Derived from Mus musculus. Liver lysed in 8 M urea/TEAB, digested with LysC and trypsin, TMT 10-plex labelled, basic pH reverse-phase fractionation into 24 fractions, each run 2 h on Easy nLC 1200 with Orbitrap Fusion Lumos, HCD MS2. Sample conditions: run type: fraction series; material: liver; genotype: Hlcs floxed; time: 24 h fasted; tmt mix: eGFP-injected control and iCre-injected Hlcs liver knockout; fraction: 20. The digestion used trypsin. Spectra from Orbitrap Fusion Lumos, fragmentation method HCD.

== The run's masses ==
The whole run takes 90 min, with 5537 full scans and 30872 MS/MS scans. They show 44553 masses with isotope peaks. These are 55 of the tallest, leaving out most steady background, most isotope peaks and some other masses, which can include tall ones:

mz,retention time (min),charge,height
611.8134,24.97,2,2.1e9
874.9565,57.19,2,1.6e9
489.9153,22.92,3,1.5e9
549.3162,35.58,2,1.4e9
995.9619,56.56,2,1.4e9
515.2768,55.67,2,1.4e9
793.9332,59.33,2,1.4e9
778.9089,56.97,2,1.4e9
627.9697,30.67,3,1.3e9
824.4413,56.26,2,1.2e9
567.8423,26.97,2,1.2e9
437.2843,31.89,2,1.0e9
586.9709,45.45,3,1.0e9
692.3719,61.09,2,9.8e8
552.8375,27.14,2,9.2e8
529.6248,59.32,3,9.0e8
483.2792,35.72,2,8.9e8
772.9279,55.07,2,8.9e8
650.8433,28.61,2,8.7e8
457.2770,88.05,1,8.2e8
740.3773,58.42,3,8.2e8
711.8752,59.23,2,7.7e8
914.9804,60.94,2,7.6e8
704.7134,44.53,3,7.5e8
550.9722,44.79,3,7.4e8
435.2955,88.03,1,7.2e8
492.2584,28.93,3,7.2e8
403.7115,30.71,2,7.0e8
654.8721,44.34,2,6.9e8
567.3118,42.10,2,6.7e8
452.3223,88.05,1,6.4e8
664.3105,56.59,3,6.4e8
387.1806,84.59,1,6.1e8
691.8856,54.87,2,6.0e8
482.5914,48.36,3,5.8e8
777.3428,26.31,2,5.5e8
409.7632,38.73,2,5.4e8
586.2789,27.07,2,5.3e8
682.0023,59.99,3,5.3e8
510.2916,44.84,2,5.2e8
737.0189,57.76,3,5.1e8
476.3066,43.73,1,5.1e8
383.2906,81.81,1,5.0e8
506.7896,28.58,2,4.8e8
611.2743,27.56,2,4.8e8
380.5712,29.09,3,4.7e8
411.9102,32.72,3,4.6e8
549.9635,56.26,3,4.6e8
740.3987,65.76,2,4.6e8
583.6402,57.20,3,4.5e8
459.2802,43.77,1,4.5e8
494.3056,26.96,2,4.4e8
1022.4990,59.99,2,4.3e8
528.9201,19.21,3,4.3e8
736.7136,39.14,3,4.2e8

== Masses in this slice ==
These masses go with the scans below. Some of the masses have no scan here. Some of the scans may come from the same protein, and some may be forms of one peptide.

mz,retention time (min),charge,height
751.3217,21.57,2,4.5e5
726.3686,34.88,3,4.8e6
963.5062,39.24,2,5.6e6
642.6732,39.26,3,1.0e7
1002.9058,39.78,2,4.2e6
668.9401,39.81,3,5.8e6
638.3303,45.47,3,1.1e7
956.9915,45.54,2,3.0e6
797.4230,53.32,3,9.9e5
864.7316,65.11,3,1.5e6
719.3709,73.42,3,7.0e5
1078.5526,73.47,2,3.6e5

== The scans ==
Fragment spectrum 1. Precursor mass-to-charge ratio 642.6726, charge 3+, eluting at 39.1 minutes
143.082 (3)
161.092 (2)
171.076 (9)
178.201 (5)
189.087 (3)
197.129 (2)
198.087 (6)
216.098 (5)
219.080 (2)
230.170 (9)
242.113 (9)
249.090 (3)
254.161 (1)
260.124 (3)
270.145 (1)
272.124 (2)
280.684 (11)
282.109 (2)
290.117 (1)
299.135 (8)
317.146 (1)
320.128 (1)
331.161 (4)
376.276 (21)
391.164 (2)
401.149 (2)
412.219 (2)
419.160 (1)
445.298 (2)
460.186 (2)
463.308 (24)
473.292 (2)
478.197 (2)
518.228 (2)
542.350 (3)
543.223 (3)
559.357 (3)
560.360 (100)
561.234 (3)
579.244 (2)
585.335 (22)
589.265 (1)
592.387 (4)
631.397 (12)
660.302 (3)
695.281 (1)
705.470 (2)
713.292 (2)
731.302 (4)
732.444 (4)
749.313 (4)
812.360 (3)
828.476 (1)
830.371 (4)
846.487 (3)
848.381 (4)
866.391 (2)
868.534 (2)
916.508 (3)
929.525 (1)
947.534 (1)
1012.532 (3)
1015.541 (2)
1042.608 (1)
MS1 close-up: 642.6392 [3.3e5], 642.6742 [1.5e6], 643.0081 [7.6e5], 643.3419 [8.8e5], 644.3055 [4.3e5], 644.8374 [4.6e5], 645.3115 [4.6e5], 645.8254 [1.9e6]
Ranked matches: {"STAAM(+15.99)TSTVLTNTAPSK(+229.16)": 0.99}
Fragment ions:
560.360 → y3
463.308 → y2
376.276 → y1
631.397 → y4
280.684 → y3^2
242.113 → b3-H2O
230.170 → cleaved tag
171.076 → b2-H2O
299.135 → internal TNT-H2O
198.087 → internal TN-H2O
216.098 → internal TN
848.381 → b9-H2O
749.313 → b8-H2O
732.444 → y5
331.161 → b4
260.124 → b3
143.082 → internal AA
189.087 → b2
561.234 → b6-H2O
846.487 → y6
542.350 → y3-H2O
249.090 → internal M(+15.99)T
161.092 → a2
478.197 → b5
579.244 → b6
460.186 → b5-H2O
866.391 → b9
219.080 → internal AM(+15.99)
391.164 → internal TAAM(+15.99)
445.298 → y2-H2O
947.534 → y7
320.128 → internal AM(+15.99)T
270.145 → internal TAP
317.146 → internal TNT
1042.608 → y8-H2O
828.476 → y6-H2O
290.117 → internal AAM(+15.99)
929.525 → y7-H2O

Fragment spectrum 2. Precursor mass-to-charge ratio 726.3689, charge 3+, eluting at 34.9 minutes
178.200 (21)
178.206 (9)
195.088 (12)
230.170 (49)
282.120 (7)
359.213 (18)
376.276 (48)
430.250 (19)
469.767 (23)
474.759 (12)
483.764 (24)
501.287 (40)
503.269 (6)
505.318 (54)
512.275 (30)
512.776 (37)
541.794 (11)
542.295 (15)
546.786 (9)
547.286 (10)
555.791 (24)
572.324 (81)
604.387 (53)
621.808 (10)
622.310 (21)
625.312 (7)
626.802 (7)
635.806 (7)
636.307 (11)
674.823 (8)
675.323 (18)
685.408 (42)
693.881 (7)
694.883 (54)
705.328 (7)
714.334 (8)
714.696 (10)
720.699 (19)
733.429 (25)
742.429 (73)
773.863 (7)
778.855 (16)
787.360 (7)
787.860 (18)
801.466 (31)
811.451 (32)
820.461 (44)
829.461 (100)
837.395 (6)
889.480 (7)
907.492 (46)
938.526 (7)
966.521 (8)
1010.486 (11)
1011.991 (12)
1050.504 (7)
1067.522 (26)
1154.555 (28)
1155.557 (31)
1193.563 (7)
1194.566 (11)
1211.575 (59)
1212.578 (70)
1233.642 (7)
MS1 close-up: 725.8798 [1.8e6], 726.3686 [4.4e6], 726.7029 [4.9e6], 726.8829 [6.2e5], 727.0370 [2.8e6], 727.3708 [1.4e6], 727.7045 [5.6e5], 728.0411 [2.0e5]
Ranked matches: {"(+229.16)-EAAALGSHGSC(+57.02)SSEVEK(+229.16)": 0.99}
Fragment ions:
829.461 → b7
572.324 → b4
742.429 → b6
1212.578 → y9+i
1211.575 → y9
505.318 → y2
604.387 → y3
230.170 → cleaved tag
376.276 → y1
907.492 → y6
820.461 → y5
685.408 → b5
501.287 → b3
512.776 → b9^2+i
811.451 → b7-H2O
801.466 → a7
1155.557 → y8+i
512.275 → b9^2
1154.555 → y8
1067.522 → y7
733.429 → y4
555.791 → b10^2
483.764 → b8^2
430.250 → b2
720.699 → precursor-NH3^3
359.213 → b1
195.088 → internal HG
474.759 → b8-H2O^2
636.307 → b11^2+i
547.286 → b10-H2O^2+i
546.786 → b10-H2O^2
674.823 → y10^2
966.521 → b8
635.806 → b11^2
626.802 → b11-H2O^2
1050.504 → y7-NH3
889.480 → y6-H2O
282.120 → internal GSH
938.526 → a8
787.360 → b14^2
1193.563 → y9-H2O
503.269 → b9-H2O^2

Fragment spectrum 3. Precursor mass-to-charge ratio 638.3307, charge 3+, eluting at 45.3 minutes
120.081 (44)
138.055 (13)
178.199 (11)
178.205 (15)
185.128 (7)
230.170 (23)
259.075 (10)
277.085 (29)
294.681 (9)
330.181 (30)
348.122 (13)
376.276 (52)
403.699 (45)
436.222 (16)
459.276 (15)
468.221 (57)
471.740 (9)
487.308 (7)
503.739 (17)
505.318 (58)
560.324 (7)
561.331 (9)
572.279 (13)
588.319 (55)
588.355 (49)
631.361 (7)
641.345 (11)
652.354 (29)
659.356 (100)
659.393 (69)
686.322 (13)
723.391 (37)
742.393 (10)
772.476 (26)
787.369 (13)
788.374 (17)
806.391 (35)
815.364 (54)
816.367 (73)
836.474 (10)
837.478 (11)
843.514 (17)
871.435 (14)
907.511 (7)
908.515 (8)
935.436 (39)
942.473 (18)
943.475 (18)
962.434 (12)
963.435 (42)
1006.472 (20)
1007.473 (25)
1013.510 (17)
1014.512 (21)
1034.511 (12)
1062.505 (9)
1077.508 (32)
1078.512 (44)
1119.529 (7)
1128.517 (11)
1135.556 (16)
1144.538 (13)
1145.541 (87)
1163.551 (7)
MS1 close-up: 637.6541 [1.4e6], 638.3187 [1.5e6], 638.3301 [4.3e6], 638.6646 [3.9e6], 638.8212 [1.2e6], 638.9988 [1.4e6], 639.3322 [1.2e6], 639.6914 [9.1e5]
Ranked matches: {"(+229.16)-TQEAM(+15.99)EAALAM(+15.99)EK(+229.16)": 0.99}
Fragment ions:
659.356 → b4
659.393 → y4-CH4SO
505.318 → y2
588.319 → b3
376.276 → y1
588.355 → y3-CH4SO
935.436 → b6
723.391 → y4
806.391 → b5
1077.508 → b8
652.354 → y3
772.476 → y5-CH4SO
1007.473 → b7+i
230.170 → cleaved tag
1014.512 → b8-CH4SO+i
1006.472 → b7
943.475 → b7-CH4SO+i
942.473 → b7-CH4SO
788.374 → b5-H2O
1013.510 → b8-CH4SO
843.514 → y6-CH4SO
459.276 → b2
871.435 → b6-CH4SO
348.122 → internal EAM(+15.99)
641.345 → b4-H2O
742.393 → b5-CH4SO
836.474 → y5
908.515 → y6+i
631.361 → a4
907.511 → y6
560.324 → a3
487.308 → y2-H2O

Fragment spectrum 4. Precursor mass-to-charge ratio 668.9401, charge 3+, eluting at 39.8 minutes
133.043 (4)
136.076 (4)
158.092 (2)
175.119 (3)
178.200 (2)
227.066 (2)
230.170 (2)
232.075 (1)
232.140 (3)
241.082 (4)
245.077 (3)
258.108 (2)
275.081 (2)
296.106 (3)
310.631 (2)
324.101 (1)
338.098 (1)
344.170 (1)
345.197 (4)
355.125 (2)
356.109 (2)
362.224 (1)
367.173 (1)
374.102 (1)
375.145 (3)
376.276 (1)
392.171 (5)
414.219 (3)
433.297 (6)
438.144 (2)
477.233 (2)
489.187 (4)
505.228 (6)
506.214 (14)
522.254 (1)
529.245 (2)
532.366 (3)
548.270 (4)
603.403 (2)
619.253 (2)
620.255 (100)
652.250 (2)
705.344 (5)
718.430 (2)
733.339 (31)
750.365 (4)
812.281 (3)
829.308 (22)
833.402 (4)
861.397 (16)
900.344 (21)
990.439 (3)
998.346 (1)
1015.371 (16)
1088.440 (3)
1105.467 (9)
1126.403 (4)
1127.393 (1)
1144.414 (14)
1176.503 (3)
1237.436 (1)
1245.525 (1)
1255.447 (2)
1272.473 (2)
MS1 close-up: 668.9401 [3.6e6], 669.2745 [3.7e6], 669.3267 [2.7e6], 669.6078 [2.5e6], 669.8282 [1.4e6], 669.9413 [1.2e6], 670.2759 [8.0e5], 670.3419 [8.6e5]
Ranked matches: {"(+229.16)-DC(+57.02)DLQEDAC(+57.02)YNC(+57.02)GR": 0.99}
Fragment ions:
620.255 → b3
733.339 → b4
829.308 → y6
900.344 → y7
1015.371 → y8
861.397 → b5
1144.414 → y9
506.214 → y4
1105.467 → b7
505.228 → b2
392.171 → y3
705.344 → a4
136.076 → imm. Y
489.187 → y4-NH3
345.197 → b1
133.043 → imm. C(cam)
833.402 → a5
1126.403 → y9-H2O
990.439 → b6
1176.503 → b8
296.106 → internal C(+57.02)Y-CO
232.140 → y2
1088.440 → b7-NH3
375.145 → y3-NH3
812.281 → y6-NH3
245.077 → internal ED
175.119 → y1
652.250 → y5-NH3
230.170 → cleaved tag
1255.447 → y10-NH3
275.081 → internal NC(+57.02)
438.144 → internal C(+57.02)YN
258.108 → internal QE
1272.473 → y10
158.092 → y1-NH3
477.233 → a2
227.066 → internal ED-H2O
998.346 → y8-NH3
232.075 → internal AC(+57.02)
324.101 → internal C(+57.02)Y
1127.393 → y9-NH3

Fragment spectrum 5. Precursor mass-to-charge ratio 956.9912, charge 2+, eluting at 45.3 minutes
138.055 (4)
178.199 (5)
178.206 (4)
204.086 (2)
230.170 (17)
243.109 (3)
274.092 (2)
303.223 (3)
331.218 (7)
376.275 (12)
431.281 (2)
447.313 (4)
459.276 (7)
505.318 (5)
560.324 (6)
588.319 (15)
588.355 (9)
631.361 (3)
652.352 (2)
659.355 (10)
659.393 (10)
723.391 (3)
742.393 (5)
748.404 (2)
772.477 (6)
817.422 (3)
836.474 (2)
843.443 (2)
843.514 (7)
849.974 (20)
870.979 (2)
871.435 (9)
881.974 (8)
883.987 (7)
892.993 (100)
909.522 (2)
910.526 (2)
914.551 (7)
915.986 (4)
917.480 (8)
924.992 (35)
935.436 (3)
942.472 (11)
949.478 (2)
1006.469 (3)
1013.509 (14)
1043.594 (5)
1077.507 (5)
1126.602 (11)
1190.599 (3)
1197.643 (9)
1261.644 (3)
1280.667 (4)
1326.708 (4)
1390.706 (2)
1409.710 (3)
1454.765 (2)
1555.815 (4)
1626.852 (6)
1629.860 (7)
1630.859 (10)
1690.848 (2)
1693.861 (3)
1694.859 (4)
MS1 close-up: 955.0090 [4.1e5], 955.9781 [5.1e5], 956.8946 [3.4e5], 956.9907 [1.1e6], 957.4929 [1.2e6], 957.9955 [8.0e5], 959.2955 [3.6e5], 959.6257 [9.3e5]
The same neutral mass as scan 3, at another charge and at about the same time. Shared peaks include scan 3's b6, b7, b8, y1, y2, y3, y4 and y5.
Ranked matches: {"(+229.16)-TQEAM(+15.99)EAALAM(+15.99)EK(+229.16)": 0.99}
Fragment ions:
924.992 → precursor-CH4SO^2
230.170 → cleaved tag
588.319 → b3
1013.509 → b8-CH4SO
376.275 → y1
942.472 → b7-CH4SO
659.393 → y4-CH4SO
659.355 → b4
871.435 → b6-CH4SO
588.355 → y3-CH4SO
843.514 → y6-CH4SO
331.218 → b1
914.551 → y7-CH4SO
459.276 → b2
560.324 → a3
772.477 → y5-CH4SO
1043.594 → y8-CH4SO
742.393 → b5-CH4SO
1077.507 → b8
505.318 → y2
631.361 → a4
1006.469 → b7
303.223 → a1
1190.599 → b9
723.391 → y4
935.436 → b6
431.281 → a2
836.474 → y5
652.352 → y3
1390.706 → y11-CH4SO

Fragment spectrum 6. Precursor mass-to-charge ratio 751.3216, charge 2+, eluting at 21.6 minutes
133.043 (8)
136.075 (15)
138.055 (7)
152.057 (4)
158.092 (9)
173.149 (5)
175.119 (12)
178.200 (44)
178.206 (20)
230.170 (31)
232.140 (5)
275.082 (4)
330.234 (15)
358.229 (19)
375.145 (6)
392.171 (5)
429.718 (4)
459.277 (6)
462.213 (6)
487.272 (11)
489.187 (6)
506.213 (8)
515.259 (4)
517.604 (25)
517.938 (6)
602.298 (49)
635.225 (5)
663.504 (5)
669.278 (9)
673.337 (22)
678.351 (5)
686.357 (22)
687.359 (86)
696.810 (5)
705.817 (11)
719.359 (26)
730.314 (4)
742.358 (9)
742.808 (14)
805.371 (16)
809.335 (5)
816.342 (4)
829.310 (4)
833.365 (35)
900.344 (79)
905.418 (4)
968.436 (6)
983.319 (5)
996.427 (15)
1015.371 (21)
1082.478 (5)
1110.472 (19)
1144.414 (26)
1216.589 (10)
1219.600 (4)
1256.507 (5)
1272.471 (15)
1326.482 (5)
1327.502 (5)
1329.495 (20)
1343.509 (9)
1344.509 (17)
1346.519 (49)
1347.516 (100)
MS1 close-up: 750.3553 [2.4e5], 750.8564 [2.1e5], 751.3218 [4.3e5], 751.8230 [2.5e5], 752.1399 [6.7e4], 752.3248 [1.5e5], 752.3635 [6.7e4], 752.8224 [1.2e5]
Relative to scan 4, the neutral mass is about 503.17 Da lighter. The peaks in common include scan 4's y1, y2, y3, y4, y6, y7, y8 and y9. Shifted by that mass: that scan's b5 to 358.229 (b1 here), b6 to 487.272 (b2 here), b7 to 602.298 (b3 here), b8 to 673.337 (b4 here).
Ranked matches: {"(+229.16)-QEDAC(+57.02)YNC(+57.02)GR": 0.99}
Fragment ions:
900.344 → y7
602.298 → b3
833.365 → b5
230.170 → cleaved tag
1144.414 → y9
673.337 → b4
1015.371 → y8
1110.472 → b7
358.229 → b1
805.371 → a5
996.427 → b6
136.075 → imm. Y
330.234 → a1
742.808 → precursor-NH3^2
175.119 → y1
487.272 → b2
669.278 → y5
158.092 → y1-NH3
506.213 → y4
133.043 → imm. C(cam)
489.187 → y4-NH3
459.277 → a2
375.145 → y3-NH3
968.436 → a6
232.140 → y2
392.171 → y3
1082.478 → a7
829.310 → y6
275.082 → internal NC(+57.02)
816.342 → b5-NH3

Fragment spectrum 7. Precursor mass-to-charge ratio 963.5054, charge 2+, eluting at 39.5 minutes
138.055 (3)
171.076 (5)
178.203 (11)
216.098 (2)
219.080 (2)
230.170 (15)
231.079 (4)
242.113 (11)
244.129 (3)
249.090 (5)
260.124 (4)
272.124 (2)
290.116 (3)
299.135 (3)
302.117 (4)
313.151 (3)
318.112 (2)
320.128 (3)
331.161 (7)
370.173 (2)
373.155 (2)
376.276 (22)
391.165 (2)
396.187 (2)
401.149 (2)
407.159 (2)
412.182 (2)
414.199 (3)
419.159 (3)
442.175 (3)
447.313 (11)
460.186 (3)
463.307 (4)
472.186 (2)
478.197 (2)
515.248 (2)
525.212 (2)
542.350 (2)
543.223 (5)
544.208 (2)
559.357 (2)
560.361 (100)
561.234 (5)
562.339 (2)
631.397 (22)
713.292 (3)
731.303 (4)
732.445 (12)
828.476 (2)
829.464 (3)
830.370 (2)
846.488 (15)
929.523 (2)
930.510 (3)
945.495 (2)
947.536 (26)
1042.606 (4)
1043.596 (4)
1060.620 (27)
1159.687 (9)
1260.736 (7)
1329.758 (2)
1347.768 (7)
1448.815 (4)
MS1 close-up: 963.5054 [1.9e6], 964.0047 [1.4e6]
Same neutral mass as scan 1, in a different charge state and at about the same time. Shared peaks include that scan's b5, y1, y2, y3, y4, y5, y6 and y7.
Ranked matches: {"STAAM(+15.99)TSTVLTNTAPSK(+229.16)": 0.99}
Fragment ions:
560.361 → y3
1060.620 → y8
947.536 → y7
631.397 → y4
376.276 → y1
846.488 → y6
230.170 → cleaved tag
732.445 → y5
242.113 → b3-H2O
1159.687 → y9
1260.736 → y10
331.161 → b4
1347.768 → y11
561.234 → b6-H2O
249.090 → internal M(+15.99)T
171.076 → b2-H2O
463.307 → y2
260.124 → b3
1043.596 → y8-NH3
231.079 → internal M(+15.99)T-H2O
1042.606 → y8-H2O
302.117 → internal AM(+15.99)T-H2O
1448.815 → y12
829.464 → y6-NH3
414.199 → b5-CH4SO
930.510 → y7-NH3
460.186 → b5-H2O
320.128 → internal AM(+15.99)T
290.116 → internal AAM(+15.99)
244.129 → internal TAA
313.151 → b4-H2O
219.080 → internal AM(+15.99)
929.523 → y7-H2O
391.165 → internal TAAM(+15.99)
515.248 → b6-CH4SO
478.197 → b5
542.350 → y3-H2O
216.098 → internal TN
1329.758 → y11-H2O
828.476 → y6-H2O
407.159 → internal AM(+15.99)TS

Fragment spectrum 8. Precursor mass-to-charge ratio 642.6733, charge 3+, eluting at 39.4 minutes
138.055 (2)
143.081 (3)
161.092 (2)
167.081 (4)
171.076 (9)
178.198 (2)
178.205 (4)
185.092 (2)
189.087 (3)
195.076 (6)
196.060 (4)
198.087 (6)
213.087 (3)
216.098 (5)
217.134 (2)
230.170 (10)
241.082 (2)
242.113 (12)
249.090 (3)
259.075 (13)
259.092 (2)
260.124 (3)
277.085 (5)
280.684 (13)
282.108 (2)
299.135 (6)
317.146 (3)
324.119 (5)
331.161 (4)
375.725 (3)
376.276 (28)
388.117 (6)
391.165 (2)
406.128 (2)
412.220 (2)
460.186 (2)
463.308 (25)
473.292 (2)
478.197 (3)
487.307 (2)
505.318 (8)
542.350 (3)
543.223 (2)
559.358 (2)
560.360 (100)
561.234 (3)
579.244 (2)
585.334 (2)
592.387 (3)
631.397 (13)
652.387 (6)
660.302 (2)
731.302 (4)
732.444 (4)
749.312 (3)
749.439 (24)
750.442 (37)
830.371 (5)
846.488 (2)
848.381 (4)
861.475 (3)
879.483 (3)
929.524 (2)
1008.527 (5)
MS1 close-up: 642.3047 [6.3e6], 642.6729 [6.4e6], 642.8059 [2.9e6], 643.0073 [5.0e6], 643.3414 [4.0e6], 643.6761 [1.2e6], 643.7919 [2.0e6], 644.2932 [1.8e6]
Same neutral mass as scan 7, in a different charge state and at about the same time. Recurring here: scan 7's b4, b5, y1, y2, y3, y4, y5 and y6.
Ranked matches: {"STAAM(+15.99)TSTVLTNTAPSK(+229.16)": 0.99}
Fragment ions:
560.360 → y3
376.276 → y1
463.308 → y2
280.684 → y3^2
631.397 → y4
242.113 → b3-H2O
230.170 → cleaved tag
171.076 → b2-H2O
299.135 → internal TNT-H2O
198.087 → internal TN-H2O
216.098 → internal TN
848.381 → b9-H2O
732.444 → y5
167.081 → internal PS-H2O
331.161 → b4
260.124 → b3
143.081 → internal AA
561.234 → b6-H2O
189.087 → b2
249.090 → internal M(+15.99)T
542.350 → y3-H2O
317.146 → internal TNT
749.312 → b8-H2O
478.197 → b5
161.092 → a2
846.488 → y6
579.244 → b6
929.524 → y7-H2O
460.186 → b5-H2O
391.165 → internal TAAM(+15.99)
185.092 → internal PS

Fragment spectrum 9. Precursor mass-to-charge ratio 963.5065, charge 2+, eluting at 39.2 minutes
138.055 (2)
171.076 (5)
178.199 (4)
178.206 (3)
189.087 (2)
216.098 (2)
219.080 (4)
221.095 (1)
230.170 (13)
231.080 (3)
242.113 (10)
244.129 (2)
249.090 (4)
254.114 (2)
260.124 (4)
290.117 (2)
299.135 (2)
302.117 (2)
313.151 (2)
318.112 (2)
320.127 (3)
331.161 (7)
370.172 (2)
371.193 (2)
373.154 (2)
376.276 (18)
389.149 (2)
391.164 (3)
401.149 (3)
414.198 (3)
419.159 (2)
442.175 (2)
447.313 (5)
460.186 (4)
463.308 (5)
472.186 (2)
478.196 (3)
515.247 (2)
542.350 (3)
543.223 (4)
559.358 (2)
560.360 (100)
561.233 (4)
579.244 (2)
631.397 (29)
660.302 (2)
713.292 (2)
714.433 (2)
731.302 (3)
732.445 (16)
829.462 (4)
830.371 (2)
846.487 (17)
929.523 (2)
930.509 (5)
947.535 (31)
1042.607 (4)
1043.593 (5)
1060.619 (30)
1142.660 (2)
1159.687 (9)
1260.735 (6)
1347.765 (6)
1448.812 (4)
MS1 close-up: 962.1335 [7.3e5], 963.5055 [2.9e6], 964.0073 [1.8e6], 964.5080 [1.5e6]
The same neutral mass as scan 8, in a different charge state and at about the same time. Recurring here: that scan's b5, b6, y1, y2, y3, y4, y5 and y6.
Ranked matches: {"STAAM(+15.99)TSTVLTNTAPSK(+229.16)": 0.99}
Fragment ions:
560.360 → y3
947.535 → y7
1060.619 → y8
631.397 → y4
376.276 → y1
846.487 → y6
732.445 → y5
230.170 → cleaved tag
242.113 → b3-H2O
1159.687 → y9
331.161 → b4
1347.765 → y11
1260.735 → y10
171.076 → b2-H2O
1043.593 → y8-NH3
463.308 → y2
930.509 → y7-NH3
260.124 → b3
249.090 → internal M(+15.99)T
1448.812 → y12
219.080 → internal AM(+15.99)
829.462 → y6-NH3
561.233 → b6-H2O
1042.607 → y8-H2O
460.186 → b5-H2O
231.080 → internal M(+15.99)T-H2O
542.350 → y3-H2O
320.127 → internal AM(+15.99)T
391.164 → internal TAAM(+15.99)
414.198 → b5-CH4SO
478.196 → b5
290.117 → internal AAM(+15.99)
929.523 → y7-H2O
216.098 → internal TN
302.117 → internal AM(+15.99)T-H2O
579.244 → b6
714.433 → y5-H2O
244.129 → internal TAA
515.247 → b6-CH4SO
313.151 → b4-H2O
189.087 → b2
1142.660 → y9-NH3
221.095 → internal M(+15.99)T-CO

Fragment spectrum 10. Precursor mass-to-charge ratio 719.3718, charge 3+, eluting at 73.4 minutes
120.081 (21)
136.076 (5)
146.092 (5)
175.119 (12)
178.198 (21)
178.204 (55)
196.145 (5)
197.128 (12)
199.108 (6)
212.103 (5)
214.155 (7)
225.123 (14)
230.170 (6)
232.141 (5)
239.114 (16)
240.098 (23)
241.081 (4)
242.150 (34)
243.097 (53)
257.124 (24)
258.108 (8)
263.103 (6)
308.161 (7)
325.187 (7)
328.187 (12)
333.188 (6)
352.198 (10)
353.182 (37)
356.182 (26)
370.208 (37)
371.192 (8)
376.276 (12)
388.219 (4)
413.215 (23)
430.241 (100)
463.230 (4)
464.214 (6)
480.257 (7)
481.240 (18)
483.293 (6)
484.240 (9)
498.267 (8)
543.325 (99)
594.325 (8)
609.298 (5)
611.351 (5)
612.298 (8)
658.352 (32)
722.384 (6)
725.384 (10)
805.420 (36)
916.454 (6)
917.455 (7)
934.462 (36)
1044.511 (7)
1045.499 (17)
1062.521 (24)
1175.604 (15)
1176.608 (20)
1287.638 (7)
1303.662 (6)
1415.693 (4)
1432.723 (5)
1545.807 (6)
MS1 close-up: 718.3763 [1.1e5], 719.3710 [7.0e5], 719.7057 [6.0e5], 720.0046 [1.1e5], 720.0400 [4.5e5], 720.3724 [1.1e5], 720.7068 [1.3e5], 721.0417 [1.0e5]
Ranked matches: {"(+42.01)-AELQQLQQLQEFDIPTGR": 0.99}
Fragment ions:
430.241 → y4
543.325 → y5
243.097 → b2
353.182 → internal ELQ-H2O
370.208 → internal LQQ
934.462 → y8
805.420 → y7
242.150 → internal LQ
658.352 → y6
356.182 → b3
1062.521 → y9
257.124 → internal QQ
413.215 → y4-NH3
240.098 → internal QE-H2O
120.081 → imm. F
1176.608 → y10+i
1045.499 → y9-NH3
1175.604 → y10
328.187 → a3
175.119 → y1
725.384 → b6
484.240 → b4
498.267 → internal QQLQ
612.298 → b5
258.108 → internal QE
371.192 → internal ELQ
917.455 → y8-H2O+i
1044.511 → y9-H2O
214.155 → internal LQ-CO
263.103 → internal FD
483.293 → internal LQQL
1303.662 → y11
916.454 → y8-H2O
199.108 → internal PT
333.188 → y3
232.141 → y2

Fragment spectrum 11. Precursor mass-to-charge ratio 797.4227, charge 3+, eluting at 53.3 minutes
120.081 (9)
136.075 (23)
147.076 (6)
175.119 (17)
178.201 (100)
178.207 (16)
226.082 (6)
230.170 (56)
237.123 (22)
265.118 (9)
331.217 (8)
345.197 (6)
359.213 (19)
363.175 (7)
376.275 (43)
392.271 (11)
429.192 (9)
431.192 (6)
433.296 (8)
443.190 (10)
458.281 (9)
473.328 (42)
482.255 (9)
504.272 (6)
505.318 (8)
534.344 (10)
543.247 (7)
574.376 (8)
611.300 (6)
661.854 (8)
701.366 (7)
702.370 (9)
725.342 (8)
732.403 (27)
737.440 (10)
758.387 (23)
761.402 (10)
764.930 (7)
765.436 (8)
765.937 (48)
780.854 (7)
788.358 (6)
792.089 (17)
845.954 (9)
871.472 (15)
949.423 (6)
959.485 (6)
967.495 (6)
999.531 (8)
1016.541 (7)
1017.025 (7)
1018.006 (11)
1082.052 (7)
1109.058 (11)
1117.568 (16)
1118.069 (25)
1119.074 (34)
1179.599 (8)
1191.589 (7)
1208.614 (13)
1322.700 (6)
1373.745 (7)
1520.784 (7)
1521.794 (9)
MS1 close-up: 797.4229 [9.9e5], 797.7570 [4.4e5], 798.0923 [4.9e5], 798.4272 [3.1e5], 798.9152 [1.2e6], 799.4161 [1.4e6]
Ranked matches: {"(+229.16)-EVNEGIQALSNSEEERK(+229.16)": 0.98}
Fragment ions:
230.170 → cleaved tag
376.275 → y1
758.387 → b5
359.213 → b1
871.472 → b6
458.281 → b2
999.531 → b7
331.217 → y3^2
701.366 → b4

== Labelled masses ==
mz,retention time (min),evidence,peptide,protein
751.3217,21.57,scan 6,(+229.16)-QEDAC(+57.02)YNC(+57.02)GR,Cnbp (or a close relative)
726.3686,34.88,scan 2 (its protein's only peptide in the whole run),(+229.16)-EAAALGSHGSC(+57.02)SSEVEK(+229.16),Atp6v1g1 (rests on one peptide)
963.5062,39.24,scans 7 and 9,STAAM(+15.99)TSTVLTNTAPSK(+229.16),Mavs
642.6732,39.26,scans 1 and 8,STAAM(+15.99)TSTVLTNTAPSK(+229.16),Mavs
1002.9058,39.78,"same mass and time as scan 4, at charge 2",(+229.16)-DC(+57.02)DLQEDAC(+57.02)YNC(+57.02)GR,Cnbp (or a close relative)
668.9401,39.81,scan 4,(+229.16)-DC(+57.02)DLQEDAC(+57.02)YNC(+57.02)GR,Cnbp (or a close relative)
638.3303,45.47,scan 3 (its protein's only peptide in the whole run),(+229.16)-TQEAM(+15.99)EAALAM(+15.99)EK(+229.16),Ftl1 (rests on one peptide)
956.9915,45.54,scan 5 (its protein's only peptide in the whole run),(+229.16)-TQEAM(+15.99)EAALAM(+15.99)EK(+229.16),Ftl1 (rests on one peptide)
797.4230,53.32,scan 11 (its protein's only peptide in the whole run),(+229.16)-EVNEGIQALSNSEEERK(+229.16),Fnbp4 (rests on one peptide)
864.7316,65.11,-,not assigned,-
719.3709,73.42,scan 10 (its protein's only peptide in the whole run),(+42.01)-AELQQLQQLQEFDIPTGR,Abi3 (rests on one peptide)
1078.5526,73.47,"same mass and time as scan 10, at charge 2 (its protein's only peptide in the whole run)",(+42.01)-AELQQLQQLQEFDIPTGR,Abi3 (rests on one peptide)

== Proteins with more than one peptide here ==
- Scans 4 and 6: 2 peptides of Isoform 2 of CCHC-type zinc finger nucleic acid binding protein (Cnbp, P53996-2). These scans cover residues 59-72 of its 170 residues. Each could also come from a close relative.